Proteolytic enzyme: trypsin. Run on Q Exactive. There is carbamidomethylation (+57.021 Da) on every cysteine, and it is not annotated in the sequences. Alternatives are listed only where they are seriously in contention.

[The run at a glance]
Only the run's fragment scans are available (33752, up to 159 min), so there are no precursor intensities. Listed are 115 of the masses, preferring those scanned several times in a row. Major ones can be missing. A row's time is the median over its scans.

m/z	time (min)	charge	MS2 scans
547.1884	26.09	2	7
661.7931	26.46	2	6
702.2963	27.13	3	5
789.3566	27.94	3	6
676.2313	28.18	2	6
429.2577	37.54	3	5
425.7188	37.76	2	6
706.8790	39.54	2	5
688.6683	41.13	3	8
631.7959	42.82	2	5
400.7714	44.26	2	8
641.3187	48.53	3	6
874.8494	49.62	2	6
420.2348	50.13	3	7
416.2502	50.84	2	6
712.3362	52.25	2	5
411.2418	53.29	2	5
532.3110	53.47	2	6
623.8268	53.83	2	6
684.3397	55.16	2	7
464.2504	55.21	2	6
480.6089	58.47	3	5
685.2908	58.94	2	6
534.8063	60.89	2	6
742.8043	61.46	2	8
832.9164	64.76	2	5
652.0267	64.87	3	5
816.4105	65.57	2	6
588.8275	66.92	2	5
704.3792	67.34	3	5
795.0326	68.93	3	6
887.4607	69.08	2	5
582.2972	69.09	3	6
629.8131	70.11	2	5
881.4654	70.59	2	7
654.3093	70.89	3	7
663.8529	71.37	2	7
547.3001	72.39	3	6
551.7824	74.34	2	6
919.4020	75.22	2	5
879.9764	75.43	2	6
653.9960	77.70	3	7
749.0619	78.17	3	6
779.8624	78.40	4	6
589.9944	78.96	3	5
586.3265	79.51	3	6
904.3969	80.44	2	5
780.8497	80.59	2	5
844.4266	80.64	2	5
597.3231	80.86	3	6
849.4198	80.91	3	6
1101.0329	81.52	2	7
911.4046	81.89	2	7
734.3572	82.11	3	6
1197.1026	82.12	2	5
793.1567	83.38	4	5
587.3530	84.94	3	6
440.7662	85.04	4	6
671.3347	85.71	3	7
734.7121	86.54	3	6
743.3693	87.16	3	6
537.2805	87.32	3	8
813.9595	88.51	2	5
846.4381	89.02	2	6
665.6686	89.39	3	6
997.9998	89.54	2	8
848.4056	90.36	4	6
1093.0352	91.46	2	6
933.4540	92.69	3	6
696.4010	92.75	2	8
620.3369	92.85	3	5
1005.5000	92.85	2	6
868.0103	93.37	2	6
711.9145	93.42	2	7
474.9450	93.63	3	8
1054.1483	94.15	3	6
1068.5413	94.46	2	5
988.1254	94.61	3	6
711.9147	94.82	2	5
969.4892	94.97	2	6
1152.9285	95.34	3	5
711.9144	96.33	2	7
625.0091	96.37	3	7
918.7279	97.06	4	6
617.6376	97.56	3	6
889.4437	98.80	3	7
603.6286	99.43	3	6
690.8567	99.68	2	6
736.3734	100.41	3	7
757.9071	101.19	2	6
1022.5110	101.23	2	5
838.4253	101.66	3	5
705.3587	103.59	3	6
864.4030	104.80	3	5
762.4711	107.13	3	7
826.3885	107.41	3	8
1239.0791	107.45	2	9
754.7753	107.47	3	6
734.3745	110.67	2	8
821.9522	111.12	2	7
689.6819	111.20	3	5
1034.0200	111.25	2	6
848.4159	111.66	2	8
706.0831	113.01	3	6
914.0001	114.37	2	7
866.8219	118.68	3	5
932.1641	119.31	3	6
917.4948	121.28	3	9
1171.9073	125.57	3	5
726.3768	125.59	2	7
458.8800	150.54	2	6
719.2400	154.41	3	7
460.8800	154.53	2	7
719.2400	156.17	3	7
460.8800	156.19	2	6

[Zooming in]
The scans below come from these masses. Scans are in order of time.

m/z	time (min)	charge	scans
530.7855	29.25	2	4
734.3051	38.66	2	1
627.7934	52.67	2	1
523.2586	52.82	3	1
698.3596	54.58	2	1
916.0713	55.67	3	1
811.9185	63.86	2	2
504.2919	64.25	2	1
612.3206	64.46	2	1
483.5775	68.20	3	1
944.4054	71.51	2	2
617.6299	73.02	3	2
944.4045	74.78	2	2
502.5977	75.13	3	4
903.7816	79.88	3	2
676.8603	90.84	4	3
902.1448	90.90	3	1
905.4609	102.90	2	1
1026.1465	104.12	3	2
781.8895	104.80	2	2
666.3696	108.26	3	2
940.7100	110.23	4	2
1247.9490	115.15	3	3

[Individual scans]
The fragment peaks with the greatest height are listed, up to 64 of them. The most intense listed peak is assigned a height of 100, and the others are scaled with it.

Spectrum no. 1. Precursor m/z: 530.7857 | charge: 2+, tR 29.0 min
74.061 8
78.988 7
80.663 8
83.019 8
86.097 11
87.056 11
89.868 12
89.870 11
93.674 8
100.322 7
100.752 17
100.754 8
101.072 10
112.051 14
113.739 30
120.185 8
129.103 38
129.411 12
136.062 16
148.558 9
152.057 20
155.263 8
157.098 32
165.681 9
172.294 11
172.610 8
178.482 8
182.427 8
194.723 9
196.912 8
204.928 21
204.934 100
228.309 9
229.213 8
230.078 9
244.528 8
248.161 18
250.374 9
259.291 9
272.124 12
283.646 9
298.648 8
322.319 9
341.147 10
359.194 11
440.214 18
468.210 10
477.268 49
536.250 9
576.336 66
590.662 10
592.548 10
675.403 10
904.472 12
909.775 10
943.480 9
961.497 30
Assignments: 248.161 (y2 +TK) | 477.268 (y4 +TQ) | 576.336 (y5 +V) | 675.403 (y6 +V) | 904.472 (y8 +DN) | 961.497 (y9 +G) | 157.098 (b2 +VG) | 272.124 (b3 +D) | 359.194 (y3-NH3) | 943.480 (y9-H2O) | 468.210 (b5-NH3) | 129.103 (a2) | 74.061 (Imm-T) | 87.056 (Imm-N) | 101.072 (Imm-Q)
Peptide call: VGDNVVTQTK
Probability: 99%

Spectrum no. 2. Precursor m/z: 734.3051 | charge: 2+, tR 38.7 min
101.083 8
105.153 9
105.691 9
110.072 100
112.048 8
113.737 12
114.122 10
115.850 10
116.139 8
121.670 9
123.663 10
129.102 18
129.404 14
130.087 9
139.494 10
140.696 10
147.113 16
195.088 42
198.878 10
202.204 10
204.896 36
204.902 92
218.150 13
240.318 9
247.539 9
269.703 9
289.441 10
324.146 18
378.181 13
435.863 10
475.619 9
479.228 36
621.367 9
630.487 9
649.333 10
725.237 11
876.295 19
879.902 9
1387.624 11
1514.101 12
Assignments: 147.113 (y1 +K) | 218.150 (y2 +A) | 378.181 (y3 +C) | 479.228 (y4 +T) | 649.333 (y6 +GI) | 195.088 (b2 +HG) | 876.295 (b8) | 129.102 (y1-H2O) | 130.087 (y1-NH3) | 324.146 (b3-H2O) | 110.072 (Imm-H)
Peptide call: HGFCDSDGITCAK
Probability: 99%

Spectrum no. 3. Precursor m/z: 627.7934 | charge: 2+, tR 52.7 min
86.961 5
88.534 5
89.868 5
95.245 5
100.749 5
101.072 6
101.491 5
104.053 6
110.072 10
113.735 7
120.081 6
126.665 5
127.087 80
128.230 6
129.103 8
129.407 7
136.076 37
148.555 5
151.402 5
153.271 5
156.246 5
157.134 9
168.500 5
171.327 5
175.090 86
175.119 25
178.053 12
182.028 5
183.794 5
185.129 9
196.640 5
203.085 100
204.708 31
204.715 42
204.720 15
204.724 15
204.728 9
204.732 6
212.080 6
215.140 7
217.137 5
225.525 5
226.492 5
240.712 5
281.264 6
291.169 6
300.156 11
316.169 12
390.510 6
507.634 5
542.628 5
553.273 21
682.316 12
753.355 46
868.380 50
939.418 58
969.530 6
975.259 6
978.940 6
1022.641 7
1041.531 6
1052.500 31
Assignments: 175.119 (y1 +R) | 553.273 (y4 +NYT) | 682.316 (y5 +E) | 753.355 (y6 +A) | 868.380 (y7 +D) | 939.418 (y8 +A) | 1052.500 (y9 +L) | 203.085 (b2 +AM) | 316.169 (b3 +L) | 175.090 (a2) | 157.134 (internal LA-CO) | 185.129 (internal LA) | 300.156 (internal LAD) | 104.053 (Imm-M) | 136.076 (Imm-Y)
Peptide call: AMLADAENYTR
Probability: 99%

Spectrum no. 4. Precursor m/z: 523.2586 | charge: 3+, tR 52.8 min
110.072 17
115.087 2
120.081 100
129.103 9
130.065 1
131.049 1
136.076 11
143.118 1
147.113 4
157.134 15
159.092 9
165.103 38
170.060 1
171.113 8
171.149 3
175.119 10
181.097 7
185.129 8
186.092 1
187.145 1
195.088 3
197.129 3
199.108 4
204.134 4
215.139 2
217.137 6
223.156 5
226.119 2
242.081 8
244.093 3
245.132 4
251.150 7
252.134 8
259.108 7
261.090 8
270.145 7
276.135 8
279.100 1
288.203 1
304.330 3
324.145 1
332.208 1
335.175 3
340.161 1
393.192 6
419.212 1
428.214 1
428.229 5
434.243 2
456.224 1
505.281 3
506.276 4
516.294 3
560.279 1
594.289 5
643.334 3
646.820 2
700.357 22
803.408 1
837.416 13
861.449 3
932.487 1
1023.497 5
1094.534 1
Assignments: 175.119 (y1 +R) | 393.192 (y3 +SM) | 506.276 (y4 +I) | 643.334 (y5 +H) | 700.357 (y6 +G) | 837.416 (y7 +H) | 419.212 (y7++) | 1023.497 (y8 +W) | 1094.534 (y9 +A) | 646.820 (y11++ +PT) | 276.135 (b2 +FQ) | 259.108 (b2-NH3) | 456.224 (b4-H2O) | 171.113 (internal PT-CO) | 181.097 (internal PT-H2O) | 195.088 (internal HG) | 199.108 (internal PT) | 223.156 (internal HI-CO) | 226.119 (internal QP) | 251.150 (internal HI) | 252.134 (internal PTA-H2O) | 270.145 (internal PTA) | 324.145 (internal WH) | 110.072 (Imm-H) | 120.081 (Imm-F) | 159.092 (Imm-W)
Peptide call: FQPTAWHGHISMR
Probability: 99%

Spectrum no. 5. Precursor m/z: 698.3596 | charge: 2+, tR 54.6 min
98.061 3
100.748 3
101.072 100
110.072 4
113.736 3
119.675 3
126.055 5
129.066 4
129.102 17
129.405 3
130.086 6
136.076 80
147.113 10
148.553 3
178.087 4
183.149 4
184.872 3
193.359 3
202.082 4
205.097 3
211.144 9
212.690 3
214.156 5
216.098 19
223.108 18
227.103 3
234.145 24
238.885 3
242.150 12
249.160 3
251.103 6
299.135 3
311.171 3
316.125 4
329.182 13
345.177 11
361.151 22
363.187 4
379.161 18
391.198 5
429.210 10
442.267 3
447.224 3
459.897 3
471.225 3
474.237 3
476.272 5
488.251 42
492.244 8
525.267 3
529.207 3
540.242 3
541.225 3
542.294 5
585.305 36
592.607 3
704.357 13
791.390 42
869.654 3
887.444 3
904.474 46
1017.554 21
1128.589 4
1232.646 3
Assignments: 147.113 (y1 +K) | 234.145 (y2 +S) | 363.187 (y3 +E) | 476.272 (y4 +L) | 704.357 (y6 +NN) | 791.390 (y7 +S) | 904.474 (y8 +L) | 1017.554 (y9 +L) | 1232.646 (y11 +SQ) | 251.103 (b2 +YS) | 379.161 (b3 +Q) | 492.244 (b4 +L) | 129.102 (y1-H2O) | 130.086 (y1-NH3) | 345.177 (y3-H2O) | 887.444 (y8-NH3) | 1128.589 (y10-NH3) | 361.151 (b3-H2O) | 474.237 (b4-H2O) | 223.108 (a2) | 202.082 (internal SN) | 214.156 (internal QL-CO) | 216.098 (internal SQ) | 242.150 (internal QL) | 311.171 (internal SQL-H2O) | 316.125 (internal SNN) | 329.182 (internal SQL) | 429.210 (internal LSNN) | 442.267 (internal SQLL) | 101.072 (Imm-Q) | 136.076 (Imm-Y)
Peptide call: YSQLLSNNLESK
Probability: 99%

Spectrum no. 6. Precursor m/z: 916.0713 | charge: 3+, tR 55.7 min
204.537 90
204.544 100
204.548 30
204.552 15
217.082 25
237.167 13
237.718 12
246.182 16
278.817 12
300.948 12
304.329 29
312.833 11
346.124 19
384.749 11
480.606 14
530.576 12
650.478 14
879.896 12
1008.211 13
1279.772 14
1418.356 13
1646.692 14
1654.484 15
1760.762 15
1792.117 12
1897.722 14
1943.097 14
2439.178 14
Assignments: 246.182 (y2 +VK) | 1760.762 (y15) | 217.082 (b2 +TD) | 346.124 (b3 +E) | 1646.692 (y14-NH3)
Peptide call: TDEPTEDVVPEEDEKEEEAEAEVK
Probability: 60%
Close rivals: none of these (40%)

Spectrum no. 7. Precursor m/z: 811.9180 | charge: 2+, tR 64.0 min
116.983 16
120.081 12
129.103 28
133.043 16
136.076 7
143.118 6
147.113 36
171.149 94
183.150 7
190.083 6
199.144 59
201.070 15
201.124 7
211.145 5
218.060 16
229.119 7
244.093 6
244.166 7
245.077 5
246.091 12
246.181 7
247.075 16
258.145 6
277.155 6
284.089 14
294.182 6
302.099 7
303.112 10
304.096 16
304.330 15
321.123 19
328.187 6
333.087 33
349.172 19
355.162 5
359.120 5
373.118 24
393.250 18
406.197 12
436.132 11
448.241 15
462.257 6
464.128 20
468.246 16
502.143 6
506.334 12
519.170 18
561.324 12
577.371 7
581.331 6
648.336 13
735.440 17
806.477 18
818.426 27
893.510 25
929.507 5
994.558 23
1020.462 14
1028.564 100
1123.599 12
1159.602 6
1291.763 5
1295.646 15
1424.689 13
Assignments: 147.113 (y1 +K) | 246.181 (y2 +V) | 393.250 (y3 +F) | 506.334 (y4 +L) | 577.371 (y5 +A) | 735.440 (y7 +SA) | 806.477 (y8 +A) | 893.510 (y9 +S) | 994.558 (y10 +T) | 1123.599 (y11 +E) | 1295.646 (y13 +GD) | 1424.689 (y14 +E) | 199.144 (b2 +VV) | 328.187 (b3 +E) | 129.103 (y1-H2O) | 171.149 (a2) | 284.089 (internal EGD-H2O) | 302.099 (internal EGD) | 120.081 (Imm-F)
Peptide call: VVEGDETSASAALFVK
Probability: 99%

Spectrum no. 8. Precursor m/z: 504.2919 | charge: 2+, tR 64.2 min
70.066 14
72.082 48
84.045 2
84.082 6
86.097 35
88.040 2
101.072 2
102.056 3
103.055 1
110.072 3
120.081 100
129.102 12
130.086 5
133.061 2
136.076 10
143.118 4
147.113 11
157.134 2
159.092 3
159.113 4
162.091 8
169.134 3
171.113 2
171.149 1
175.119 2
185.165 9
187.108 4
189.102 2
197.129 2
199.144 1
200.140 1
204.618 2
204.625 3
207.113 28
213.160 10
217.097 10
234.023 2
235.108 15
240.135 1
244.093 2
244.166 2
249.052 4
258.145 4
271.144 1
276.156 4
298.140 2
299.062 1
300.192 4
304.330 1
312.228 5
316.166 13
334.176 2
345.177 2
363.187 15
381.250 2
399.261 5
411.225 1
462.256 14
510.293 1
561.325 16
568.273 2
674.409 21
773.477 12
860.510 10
Assignments: 147.113 (y1 +K) | 276.156 (y2 +E) | 363.187 (y3 +S) | 462.256 (y4 +V) | 561.325 (y5 +V) | 674.409 (y6 +L) | 773.477 (y7 +V) | 860.510 (y8 +S) | 235.108 (b2 +FS) | 334.176 (b3 +V) | 129.102 (y1-H2O) | 130.086 (y1-NH3) | 258.145 (y2-H2O) | 345.177 (y3-H2O) | 217.097 (b2-H2O) | 316.166 (b3-H2O) | 207.113 (a2) | 159.113 (internal SV-CO) | 171.149 (internal VV-CO) | 185.165 (internal VL-CO) | 187.108 (internal SV) | 199.144 (internal VV) | 213.160 (internal VL) | 300.192 (internal SVL) | 312.228 (internal VLV) | 399.261 (internal SVLV) | 72.082 (Imm-V) | 84.045 (Imm-E-H2O) | 84.082 (Imm-K-NH3) | 86.097 (Imm-L/I) | 102.056 (Imm-E) | 120.081 (Imm-F)
Peptide call: FSVLVVSEK
Probability: 99%

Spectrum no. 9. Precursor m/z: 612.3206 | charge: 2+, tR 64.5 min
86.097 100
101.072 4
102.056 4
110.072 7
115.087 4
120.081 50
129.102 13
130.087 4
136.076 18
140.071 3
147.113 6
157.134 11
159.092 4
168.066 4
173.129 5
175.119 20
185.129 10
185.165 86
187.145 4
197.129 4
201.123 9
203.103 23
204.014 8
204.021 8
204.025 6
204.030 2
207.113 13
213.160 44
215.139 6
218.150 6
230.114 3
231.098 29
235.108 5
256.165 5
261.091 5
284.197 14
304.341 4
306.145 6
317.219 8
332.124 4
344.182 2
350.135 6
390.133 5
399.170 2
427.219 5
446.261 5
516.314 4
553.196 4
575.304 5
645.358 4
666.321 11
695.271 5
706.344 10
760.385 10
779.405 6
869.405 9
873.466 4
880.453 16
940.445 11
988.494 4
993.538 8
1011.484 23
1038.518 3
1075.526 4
Assignments: 147.113 (y1 +K) | 218.150 (y2 +A) | 317.219 (y3 +V) | 446.261 (y4 +E) | 575.304 (y5 +E) | 706.344 (y6 +M) | 869.405 (y7 +Y) | 940.445 (y8 +A) | 1011.484 (y9 +A) | 213.160 (b2 +VL) | 284.197 (b3 +A) | 129.102 (y1-H2O) | 130.087 (y1-NH3) | 201.123 (y2-NH3) | 185.165 (a2) | 157.134 (internal LA-CO) | 185.129 (internal LA) | 256.165 (internal LAA) | 261.091 (internal ME) | 306.145 (internal AAY) | 390.133 (internal MEE) | 553.196 (internal YMEE) | 86.097 (Imm-L/I) | 102.056 (Imm-E) | 136.076 (Imm-Y)
Peptide call: VLAAYMEEVAK
Probability: 99%
Further peaks fit a co-eluting peptide: FSDIDEVIER/2 at m/z 611.80, with 175.119 (y1) | 235.108 (b2) | 350.135 (b3) | 516.314 (y4) | 645.358 (y5) | 760.385 (y6) | 873.466 (y7) | 988.494 (y8) | 1075.526 (y9)

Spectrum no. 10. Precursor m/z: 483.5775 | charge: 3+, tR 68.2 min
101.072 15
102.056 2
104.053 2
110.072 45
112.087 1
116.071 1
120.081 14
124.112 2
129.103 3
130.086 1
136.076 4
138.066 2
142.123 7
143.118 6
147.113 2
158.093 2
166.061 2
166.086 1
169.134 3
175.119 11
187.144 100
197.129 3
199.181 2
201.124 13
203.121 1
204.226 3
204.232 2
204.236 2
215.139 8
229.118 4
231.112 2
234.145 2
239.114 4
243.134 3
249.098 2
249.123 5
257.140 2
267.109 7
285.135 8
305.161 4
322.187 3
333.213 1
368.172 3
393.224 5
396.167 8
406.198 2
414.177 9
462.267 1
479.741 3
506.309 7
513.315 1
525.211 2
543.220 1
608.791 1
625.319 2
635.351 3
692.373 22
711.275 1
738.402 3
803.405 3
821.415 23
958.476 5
Assignments: 175.119 (y1 +R) | 322.187 (y2 +F) | 393.224 (y3 +A) | 506.309 (y4 +L) | 635.351 (y5 +E) | 692.373 (y6 +G) | 821.415 (y7 +E) | 958.476 (y8 +H) | 479.741 (y8++) | 215.139 (b2 +TI) | 158.093 (y1-NH3) | 305.161 (y2-NH3) | 803.405 (y7-H2O) | 608.791 (y10-H2O++) | 197.129 (b2-H2O) | 187.144 (a2) | 239.114 (internal HE-CO) | 243.134 (internal IE) | 249.098 (internal HE-H2O) | 257.140 (internal FH-CO) | 267.109 (internal HE) | 285.135 (internal FH) | 396.167 (internal EFH-H2O) | 414.177 (internal EFH) | 543.220 (internal EFHE) | 102.056 (Imm-E) | 110.072 (Imm-H) | 112.087 (Imm-R-NH3) | 120.081 (Imm-F)
Peptide call: TIEFHEGELAFR
Probability: 99%

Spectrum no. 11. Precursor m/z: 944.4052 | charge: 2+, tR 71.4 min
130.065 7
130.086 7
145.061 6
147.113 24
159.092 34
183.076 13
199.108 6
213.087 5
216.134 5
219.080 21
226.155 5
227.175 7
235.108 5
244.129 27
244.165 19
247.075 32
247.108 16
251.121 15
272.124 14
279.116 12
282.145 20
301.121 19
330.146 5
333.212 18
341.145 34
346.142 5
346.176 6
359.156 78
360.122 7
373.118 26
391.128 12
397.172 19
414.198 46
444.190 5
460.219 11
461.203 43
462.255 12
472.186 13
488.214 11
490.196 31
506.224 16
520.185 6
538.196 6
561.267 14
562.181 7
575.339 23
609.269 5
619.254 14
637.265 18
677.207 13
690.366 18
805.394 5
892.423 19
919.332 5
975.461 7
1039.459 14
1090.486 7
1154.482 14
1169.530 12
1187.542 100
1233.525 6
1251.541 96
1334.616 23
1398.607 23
Assignments: 147.113 (y1 +K) | 333.212 (y3 +SV) | 462.255 (y4 +E) | 575.339 (y5 +L) | 690.366 (y6 +D) | 805.394 (y7 +D) | 892.423 (y8 +S) | 1039.459 (y9 +M[+15.9949]) | 1154.482 (y10 +D) | 1251.541 (y11 +P) | 1398.607 (y12 +F) | 145.061 (b2 +SG) | 244.129 (b3 +V) | 359.156 (b4 +D) | 490.196 (b5 +M) | 637.265 (b6 +F) | 130.086 (y1-NH3) | 975.461 (y9-CH4SO) | 1090.486 (y10-CH4SO) | 1187.542 (y11-CH4SO) | 1233.525 (y11-H2O) | 1334.616 (y12-CH4SO) | 341.145 (b4-H2O) | 472.186 (b5-H2O) | 619.254 (b6-H2O) | 216.134 (a3) | 609.269 (a6) | 213.087 (internal PD) | 219.080 (internal DM-CO) | 247.075 (internal DM) | 251.121 (internal MF-CO) | 272.124 (internal GVD) | 279.116 (internal MF) | 346.142 (internal VDM) | 360.122 (internal PDM[+15.9949]) | 562.181 (internal PDM[+15.9949]SD) | 677.207 (internal PDM[+15.9949]SDD)
Peptide call: SGVDMFPDM[+15.9949]SDDLESVK
Probability: 99%

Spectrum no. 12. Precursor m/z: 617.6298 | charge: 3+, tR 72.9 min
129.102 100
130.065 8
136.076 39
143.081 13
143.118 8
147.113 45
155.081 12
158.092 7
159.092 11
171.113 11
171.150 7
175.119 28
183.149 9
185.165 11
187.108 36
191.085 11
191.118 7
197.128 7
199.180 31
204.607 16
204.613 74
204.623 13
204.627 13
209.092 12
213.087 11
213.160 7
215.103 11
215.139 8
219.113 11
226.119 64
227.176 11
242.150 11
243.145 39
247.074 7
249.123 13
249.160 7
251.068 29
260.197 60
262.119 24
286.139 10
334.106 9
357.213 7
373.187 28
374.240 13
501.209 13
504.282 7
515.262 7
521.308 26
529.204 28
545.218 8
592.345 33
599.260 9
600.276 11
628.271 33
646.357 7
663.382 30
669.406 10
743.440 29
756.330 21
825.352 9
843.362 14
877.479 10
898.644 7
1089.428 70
Assignments: 260.197 (y2 +KI) | 374.240 (y3 +N) | 521.308 (y4 +F) | 592.345 (y5 +A) | 663.382 (y6 +A) | 877.479 (y8 +DV) | 529.204 (b4) | 628.271 (b5 +V) | 756.330 (b6 +Q) | 843.362 (b7 +S) | 1089.428 (b9 +MD) | 545.218 (b9++) | 357.213 (y3-NH3) | 504.282 (y4-NH3) | 646.357 (y6-NH3) | 825.352 (b7-H2O) | 249.123 (a2) | 501.209 (a4) | 600.276 (a5) | 242.150 (internal VAA) | 286.139 (internal DVA) | 334.106 (internal SMD)
Peptide call: FEDHVQSMDVAAFNKI
Probability: 99%

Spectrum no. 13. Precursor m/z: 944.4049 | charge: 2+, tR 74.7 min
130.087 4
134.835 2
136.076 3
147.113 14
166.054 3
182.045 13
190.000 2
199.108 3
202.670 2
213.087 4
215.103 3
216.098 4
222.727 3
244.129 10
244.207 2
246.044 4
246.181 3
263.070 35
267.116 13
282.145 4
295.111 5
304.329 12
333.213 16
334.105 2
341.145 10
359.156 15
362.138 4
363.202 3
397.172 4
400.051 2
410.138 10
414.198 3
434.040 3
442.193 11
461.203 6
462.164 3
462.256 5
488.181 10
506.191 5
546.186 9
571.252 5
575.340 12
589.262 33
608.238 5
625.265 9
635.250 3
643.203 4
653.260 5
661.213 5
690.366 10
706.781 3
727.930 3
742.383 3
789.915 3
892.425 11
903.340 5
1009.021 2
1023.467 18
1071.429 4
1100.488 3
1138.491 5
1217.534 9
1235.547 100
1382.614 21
The same precursor as scan 11, but 3 min later. A modification may sit on another residue here, which would move the fragments between the two sites. Shared peaks include that scan's b3, b4, y1, y3, y4, y5, y6 and y8.
Assignments: 147.113 (y1 +K) | 246.181 (y2 +V) | 333.213 (y3 +S) | 462.256 (y4 +E) | 575.340 (y5 +L) | 690.366 (y6 +D) | 892.425 (y8 +SD) | 1023.467 (y9 +M) | 1138.491 (y10 +D) | 1235.547 (y11 +P) | 1382.614 (y12 +F) | 244.129 (b3 +SGV) | 359.156 (b4 +D) | 506.191 (b5 +M[+15.9949]) | 653.260 (b6 +F) | 130.087 (y1-NH3) | 1217.534 (y11-H2O) | 341.145 (b4-H2O) | 442.193 (b5-CH4SO) | 488.181 (b5-H2O) | 589.262 (b6-CH4SO) | 635.250 (b6-H2O) | 625.265 (a6) | 213.087 (internal PD) | 215.103 (internal VD) | 263.070 (internal DM[+15.9949]) | 267.116 (internal M[+15.9949]F-CO) | 295.111 (internal M[+15.9949]F) | 334.105 (internal DMS) | 362.138 (internal VDM[+15.9949]) | 410.138 (internal DM[+15.9949]F) | 546.186 (internal PDMSD) | 661.213 (internal PDMSDD)
Peptide call: SGVDM[+15.9949]FPDMSDDLESVK
Probability: 99%

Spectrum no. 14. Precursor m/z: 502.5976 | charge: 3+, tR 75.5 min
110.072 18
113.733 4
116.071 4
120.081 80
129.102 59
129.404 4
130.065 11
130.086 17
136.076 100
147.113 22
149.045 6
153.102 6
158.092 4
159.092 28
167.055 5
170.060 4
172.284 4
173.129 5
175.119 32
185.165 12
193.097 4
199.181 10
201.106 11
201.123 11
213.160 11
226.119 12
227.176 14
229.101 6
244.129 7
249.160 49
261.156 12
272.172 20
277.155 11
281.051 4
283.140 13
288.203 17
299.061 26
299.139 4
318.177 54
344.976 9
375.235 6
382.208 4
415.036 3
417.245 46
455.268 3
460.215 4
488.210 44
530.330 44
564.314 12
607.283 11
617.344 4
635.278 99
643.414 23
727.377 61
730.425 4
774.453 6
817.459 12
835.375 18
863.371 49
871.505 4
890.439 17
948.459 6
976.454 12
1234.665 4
Assignments: 147.113 (y1 +K) | 261.156 (y2 +N) | 318.177 (y3 +G) | 417.245 (y4 +V) | 530.330 (y5 +L) | 643.414 (y6 +I) | 774.453 (y7 +M) | 871.505 (y8 +P) | 488.210 (b4) | 635.278 (b5 +F) | 863.371 (b7 +PM) | 976.454 (b8 +I) | 129.102 (y1-H2O) | 130.086 (y1-NH3) | 244.129 (y2-NH3) | 460.215 (a4) | 607.283 (a5) | 835.375 (a7) | 948.459 (a8) | 185.165 (internal LV-CO) | 199.181 (internal IL-CO) | 201.106 (internal PM-CO) | 213.160 (internal LV) | 227.176 (internal IL) | 229.101 (internal PM) | 455.268 (internal PMIL) | 120.081 (Imm-F)
Peptide call: DRSEFPMILVGNK
Probability: 99%

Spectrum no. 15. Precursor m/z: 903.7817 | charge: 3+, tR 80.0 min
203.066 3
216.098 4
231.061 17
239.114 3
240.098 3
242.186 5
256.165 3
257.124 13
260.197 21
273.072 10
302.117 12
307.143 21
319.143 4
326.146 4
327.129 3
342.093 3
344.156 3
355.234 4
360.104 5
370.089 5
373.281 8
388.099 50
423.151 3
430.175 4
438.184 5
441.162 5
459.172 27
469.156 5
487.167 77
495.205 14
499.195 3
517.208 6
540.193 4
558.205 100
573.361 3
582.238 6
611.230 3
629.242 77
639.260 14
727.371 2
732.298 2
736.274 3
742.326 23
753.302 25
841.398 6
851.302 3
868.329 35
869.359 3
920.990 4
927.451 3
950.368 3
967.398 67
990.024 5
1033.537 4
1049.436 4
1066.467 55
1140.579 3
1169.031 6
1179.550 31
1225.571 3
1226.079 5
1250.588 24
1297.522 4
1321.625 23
Assignments: 260.197 (y2 +LK) | 373.281 (y3 +I) | 573.361 (y5 +AE) | 920.990 (y16++) | 1140.579 (y20++) | 302.117 (b2 +[+42.0106]-MQ) | 430.175 (b3 +Q) | 517.208 (b4 +S) | 732.298 (b6 +QS) | 869.359 (b7 +H) | 1297.522 (b11) | 1169.031 (b20++) | 1225.571 (b21++ +I) | 242.186 (y2-H2O) | 499.195 (b4-H2O) | 1226.079 (b21++ 13C)
Peptide call: [+42.0106]-MQQSQSHGQNEIEALRQEAEILK
Probability: 90%

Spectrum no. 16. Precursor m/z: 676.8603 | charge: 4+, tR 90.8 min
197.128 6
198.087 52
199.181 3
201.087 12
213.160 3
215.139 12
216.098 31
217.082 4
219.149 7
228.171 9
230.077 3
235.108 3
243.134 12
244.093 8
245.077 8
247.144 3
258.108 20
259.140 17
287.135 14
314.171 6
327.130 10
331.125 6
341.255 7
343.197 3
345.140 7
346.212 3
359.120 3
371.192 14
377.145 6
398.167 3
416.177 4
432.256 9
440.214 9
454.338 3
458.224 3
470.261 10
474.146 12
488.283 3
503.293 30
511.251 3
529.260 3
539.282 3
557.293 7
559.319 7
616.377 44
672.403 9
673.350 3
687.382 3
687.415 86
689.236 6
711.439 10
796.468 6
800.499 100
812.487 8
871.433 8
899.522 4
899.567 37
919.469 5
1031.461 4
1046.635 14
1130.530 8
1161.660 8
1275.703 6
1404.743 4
Assignments: 432.256 (y3 +REK) | 503.293 (y4 +A) | 616.377 (y5 +L) | 687.415 (y6 +A) | 800.499 (y7 +L) | 899.567 (y8 +V) | 1046.635 (y9 +F) | 1161.660 (y10 +D) | 1275.703 (y11 +N) | 1404.743 (y12 +E) | 216.098 (b3 +ASG) | 287.135 (b4 +A) | 416.177 (b5 +E) | 529.260 (b6 +L) | 198.087 (b3-H2O) | 398.167 (b5-H2O) | 511.251 (b6-H2O) | 259.140 (a4) | 197.128 (internal IT-H2O) | 201.087 (internal AE) | 213.160 (internal LV) | 215.139 (internal IT) | 217.082 (internal DE-CO) | 219.149 (internal FV-CO) | 228.171 (internal VK) | 230.077 (internal ND) | 243.134 (internal EL) | 244.093 (internal QD) | 245.077 (internal DE) | 247.144 (internal FV) | 258.108 (internal GAE) | 314.171 (internal AEL) | 331.125 (internal SQD) | 341.255 (internal LVK) | 345.140 (internal SGAE) | 359.120 (internal DEN) | 371.192 (internal GAEL) | 377.145 (internal NDF) | 454.338 (internal LVKI) | 474.146 (internal DEND)
Peptide call: ASGAELVKITSQDENDFVLALAREK
Probability: 99%

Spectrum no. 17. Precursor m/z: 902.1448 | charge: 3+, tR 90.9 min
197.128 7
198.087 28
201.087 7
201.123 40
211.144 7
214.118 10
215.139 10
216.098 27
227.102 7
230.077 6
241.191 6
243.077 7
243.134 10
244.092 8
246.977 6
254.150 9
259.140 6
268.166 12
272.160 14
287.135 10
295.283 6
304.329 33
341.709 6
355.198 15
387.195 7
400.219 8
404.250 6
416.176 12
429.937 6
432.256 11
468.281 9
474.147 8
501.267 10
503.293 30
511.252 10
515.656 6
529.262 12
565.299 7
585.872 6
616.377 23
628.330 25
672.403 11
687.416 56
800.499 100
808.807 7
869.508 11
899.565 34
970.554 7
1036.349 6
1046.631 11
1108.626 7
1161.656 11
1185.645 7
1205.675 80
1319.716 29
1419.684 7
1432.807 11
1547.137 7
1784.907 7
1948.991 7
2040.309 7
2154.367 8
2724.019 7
Same neutral mass as scan 16, at another charge and at about the same time. The peaks in common include that scan's y3, y4, y5, y6, y7, y8, y9 and y10.
Assignments: 432.256 (y3 +REK) | 503.293 (y4 +A) | 616.377 (y5 +L) | 687.416 (y6 +A) | 800.499 (y7 +L) | 899.565 (y8 +V) | 1046.631 (y9 +F) | 1161.656 (y10 +D) | 1948.991 (y17) | 216.098 (b3 +ASG) | 287.135 (b4 +A) | 416.176 (b5 +E) | 529.262 (b6 +L) | 628.330 (b7 +V) | 869.508 (b9 +KI) | 970.554 (b10 +T) | 1185.645 (b12 +SQ) | 198.087 (b3-H2O) | 511.252 (b6-H2O) | 259.140 (a4) | 501.267 (a6) | 197.128 (internal IT-H2O) | 201.087 (internal AE) | 215.139 (internal IT) | 230.077 (internal ND) | 243.134 (internal EL) | 244.092 (internal QD) | 474.147 (internal DEND)
Peptide call: ASGAELVKITSQDENDFVLALAREK
Probability: 99%

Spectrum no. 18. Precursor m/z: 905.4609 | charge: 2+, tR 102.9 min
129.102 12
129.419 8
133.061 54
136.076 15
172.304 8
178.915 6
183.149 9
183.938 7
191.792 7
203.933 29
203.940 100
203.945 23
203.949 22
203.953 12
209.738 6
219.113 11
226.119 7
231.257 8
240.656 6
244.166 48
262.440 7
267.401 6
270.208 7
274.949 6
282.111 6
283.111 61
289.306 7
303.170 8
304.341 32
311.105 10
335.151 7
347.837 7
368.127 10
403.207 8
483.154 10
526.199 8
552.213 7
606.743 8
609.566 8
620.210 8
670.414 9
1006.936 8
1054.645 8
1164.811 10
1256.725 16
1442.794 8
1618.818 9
Assignments: 244.166 (y2 +PK) | 670.414 (y6) | 1054.645 (y10) | 1256.725 (y12 +AM) | 1442.794 (y14 +DA) | 311.105 (b2 +M[+15.9949]Y) | 368.127 (b3 +G) | 483.154 (b4 +D) | 129.102 (y1-H2O) | 283.111 (a2) | 136.076 (Imm-Y)
Peptide call: M[+15.9949]YGDAAMTALVLEALPK
Probability: 90%

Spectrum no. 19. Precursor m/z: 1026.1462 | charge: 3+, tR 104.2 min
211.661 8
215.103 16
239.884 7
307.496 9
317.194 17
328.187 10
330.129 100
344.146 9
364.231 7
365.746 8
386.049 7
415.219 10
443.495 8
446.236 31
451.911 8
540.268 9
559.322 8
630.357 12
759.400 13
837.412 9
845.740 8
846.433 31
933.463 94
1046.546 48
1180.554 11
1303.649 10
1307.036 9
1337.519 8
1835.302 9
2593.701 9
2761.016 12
Assignments: 317.194 (y3 +AAR) | 446.236 (y4 +E) | 559.322 (y5 +L) | 630.357 (y6 +A) | 759.400 (y7 +E) | 846.433 (y8 +S) | 933.463 (y9 +S) | 1046.546 (y10 +L) | 1303.649 (y12 +EQ) | 215.103 (b2 +VD) | 330.129 (b3 +D) | 540.268 (b5 +LP) | 1180.554 (b10) | 344.146 (internal DDL)
Peptide call: VDDLPLCVHMVSDEYEQLSSEALEAAR
Probability: 99%

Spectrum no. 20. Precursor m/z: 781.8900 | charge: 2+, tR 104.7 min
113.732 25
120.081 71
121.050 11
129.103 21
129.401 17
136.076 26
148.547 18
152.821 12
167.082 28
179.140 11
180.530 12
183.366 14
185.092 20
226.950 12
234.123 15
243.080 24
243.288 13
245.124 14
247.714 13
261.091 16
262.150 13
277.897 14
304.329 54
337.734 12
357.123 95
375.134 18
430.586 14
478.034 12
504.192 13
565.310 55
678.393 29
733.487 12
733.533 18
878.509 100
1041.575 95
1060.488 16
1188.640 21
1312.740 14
Assignments: 262.150 (y2 +SR) | 565.310 (y5 +FGV) | 678.393 (y6 +L) | 878.509 (y8 +TV) | 1041.575 (y9 +Y) | 1188.640 (y10 +F) | 261.091 (b2 +EM) | 375.134 (b3 +N) | 245.124 (y2-NH3) | 243.080 (b2-H2O) | 357.123 (b3-H2O) | 504.192 (b4-H2O) | 120.081 (Imm-F) | 136.076 (Imm-Y)
Peptide call: EMNFYTVLFGVSR
Probability: 99%

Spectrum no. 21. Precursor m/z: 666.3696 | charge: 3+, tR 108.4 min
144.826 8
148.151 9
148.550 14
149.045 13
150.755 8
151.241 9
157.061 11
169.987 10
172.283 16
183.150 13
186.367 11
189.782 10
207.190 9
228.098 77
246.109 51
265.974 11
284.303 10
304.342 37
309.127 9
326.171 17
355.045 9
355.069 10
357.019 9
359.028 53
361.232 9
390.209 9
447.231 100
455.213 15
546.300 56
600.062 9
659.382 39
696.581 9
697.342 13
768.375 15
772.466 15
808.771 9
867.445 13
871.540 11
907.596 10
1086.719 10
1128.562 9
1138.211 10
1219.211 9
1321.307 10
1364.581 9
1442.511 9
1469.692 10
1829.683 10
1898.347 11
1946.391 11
Assignments: 390.209 (y4) | 447.231 (y5 +G) | 546.300 (y6 +V) | 659.382 (y7 +L) | 772.466 (y8 +I) | 871.540 (y9 +V) | 246.109 (b3 +SSA) | 157.061 (b2-H2O) | 228.098 (b3-H2O) | 326.171 (internal PLD) | 455.213 (internal PLDE) | 697.342 (internal PLDEIE)
Peptide call: SSAIPLDEIEAVILVGGGTR
Probability: 90%

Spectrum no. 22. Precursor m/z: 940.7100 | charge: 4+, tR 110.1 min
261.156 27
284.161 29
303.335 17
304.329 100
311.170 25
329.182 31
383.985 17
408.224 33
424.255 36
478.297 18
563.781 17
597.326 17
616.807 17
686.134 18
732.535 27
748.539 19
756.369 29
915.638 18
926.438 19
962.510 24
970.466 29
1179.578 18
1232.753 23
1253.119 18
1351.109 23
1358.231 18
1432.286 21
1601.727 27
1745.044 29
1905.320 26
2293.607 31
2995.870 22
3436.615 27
Assignments: 261.156 (y2 +NK) | 408.224 (y3 +F) | 756.369 (y6 +YNA) | 970.466 (y8 +DV) | 1601.727 (y14) | 329.182 (b4) | 311.170 (b4-H2O) | 424.255 (b5-H2O) | 284.161 (internal SVP)
Peptide call: GVATLADYTAIN[+0.9840]AAIGHMISSVPASQTM[+15.9949]DVYNAFNK isolated at M+1
Probability: 35%
Close rivals: GVATLADYTAINAAIGHMISSVPASQTM[+15.9949]DVYNAFNK isolated at M+2 (20%); none of these (45%)
Deamidation and a 13C precursor both add about 1 Da.

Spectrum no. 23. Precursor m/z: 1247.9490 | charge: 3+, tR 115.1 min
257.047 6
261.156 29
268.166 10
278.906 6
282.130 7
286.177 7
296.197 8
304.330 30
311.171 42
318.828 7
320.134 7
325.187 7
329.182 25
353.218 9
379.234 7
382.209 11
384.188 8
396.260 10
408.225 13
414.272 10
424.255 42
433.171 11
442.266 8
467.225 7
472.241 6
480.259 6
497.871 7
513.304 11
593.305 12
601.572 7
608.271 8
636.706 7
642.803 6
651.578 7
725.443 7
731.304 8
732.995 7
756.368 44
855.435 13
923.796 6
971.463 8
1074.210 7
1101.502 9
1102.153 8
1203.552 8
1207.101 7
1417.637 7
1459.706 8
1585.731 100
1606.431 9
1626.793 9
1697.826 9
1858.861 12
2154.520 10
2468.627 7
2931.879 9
Assignments: 261.156 (y2 +NK) | 408.225 (y3 +F) | 593.305 (y5 +NA) | 756.368 (y6 +Y) | 855.435 (y7 +V) | 1101.502 (y9 +MD) | 1417.637 (y12 +SQT) | 1585.731 (y14 +PA) | 1858.861 (y17 +SSV) | 329.182 (b4) | 442.266 (b5 +L) | 513.304 (b6 +A) | 311.171 (b4-H2O) | 424.255 (b5-H2O) | 414.272 (a5) | 268.166 (internal VPA) | 286.177 (internal ATL) | 384.188 (internal PASQ)
Peptide call: GVATLADYTAINAAIGHMISSVPASQTMDVYNAFNK
Probability: 90%

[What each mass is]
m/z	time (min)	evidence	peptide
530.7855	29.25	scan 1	VGDNVVTQTK
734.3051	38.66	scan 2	HGFCDSDGITCAK
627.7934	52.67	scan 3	AMLADAENYTR
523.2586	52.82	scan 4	FQPTAWHGHISMR
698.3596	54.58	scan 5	YSQLLSNNLESK
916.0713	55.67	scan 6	TDEPTEDVVPEEDEKEEEAEAEVK (uncertain)
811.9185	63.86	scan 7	VVEGDETSASAALFVK
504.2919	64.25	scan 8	FSVLVVSEK
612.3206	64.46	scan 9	VLAAYMEEVAK
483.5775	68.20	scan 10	TIEFHEGELAFR
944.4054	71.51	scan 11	SGVDMFPDM[+15.9949]SDDLESVK
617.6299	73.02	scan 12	FEDHVQSMDVAAFNKI
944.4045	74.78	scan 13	SGVDM[+15.9949]FPDMSDDLESVK
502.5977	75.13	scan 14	DRSEFPMILVGNK
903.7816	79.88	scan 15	[+42.0106]-MQQSQSHGQNEIEALRQEAEILK
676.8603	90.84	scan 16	ASGAELVKITSQDENDFVLALAREK
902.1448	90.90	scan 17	ASGAELVKITSQDENDFVLALAREK
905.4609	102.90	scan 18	M[+15.9949]YGDAAMTALVLEALPK
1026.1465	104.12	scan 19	VDDLPLCVHMVSDEYEQLSSEALEAAR
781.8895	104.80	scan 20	EMNFYTVLFGVSR
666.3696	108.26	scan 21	SSAIPLDEIEAVILVGGGTR
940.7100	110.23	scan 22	GVATLADYTAIN[+0.9840]AAIGHMISSVPASQTM[+15.9949]DVYNAFNK isolated at M+1 (only a guess)
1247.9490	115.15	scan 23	GVATLADYTAINAAIGHMISSVPASQTMDVYNAFNK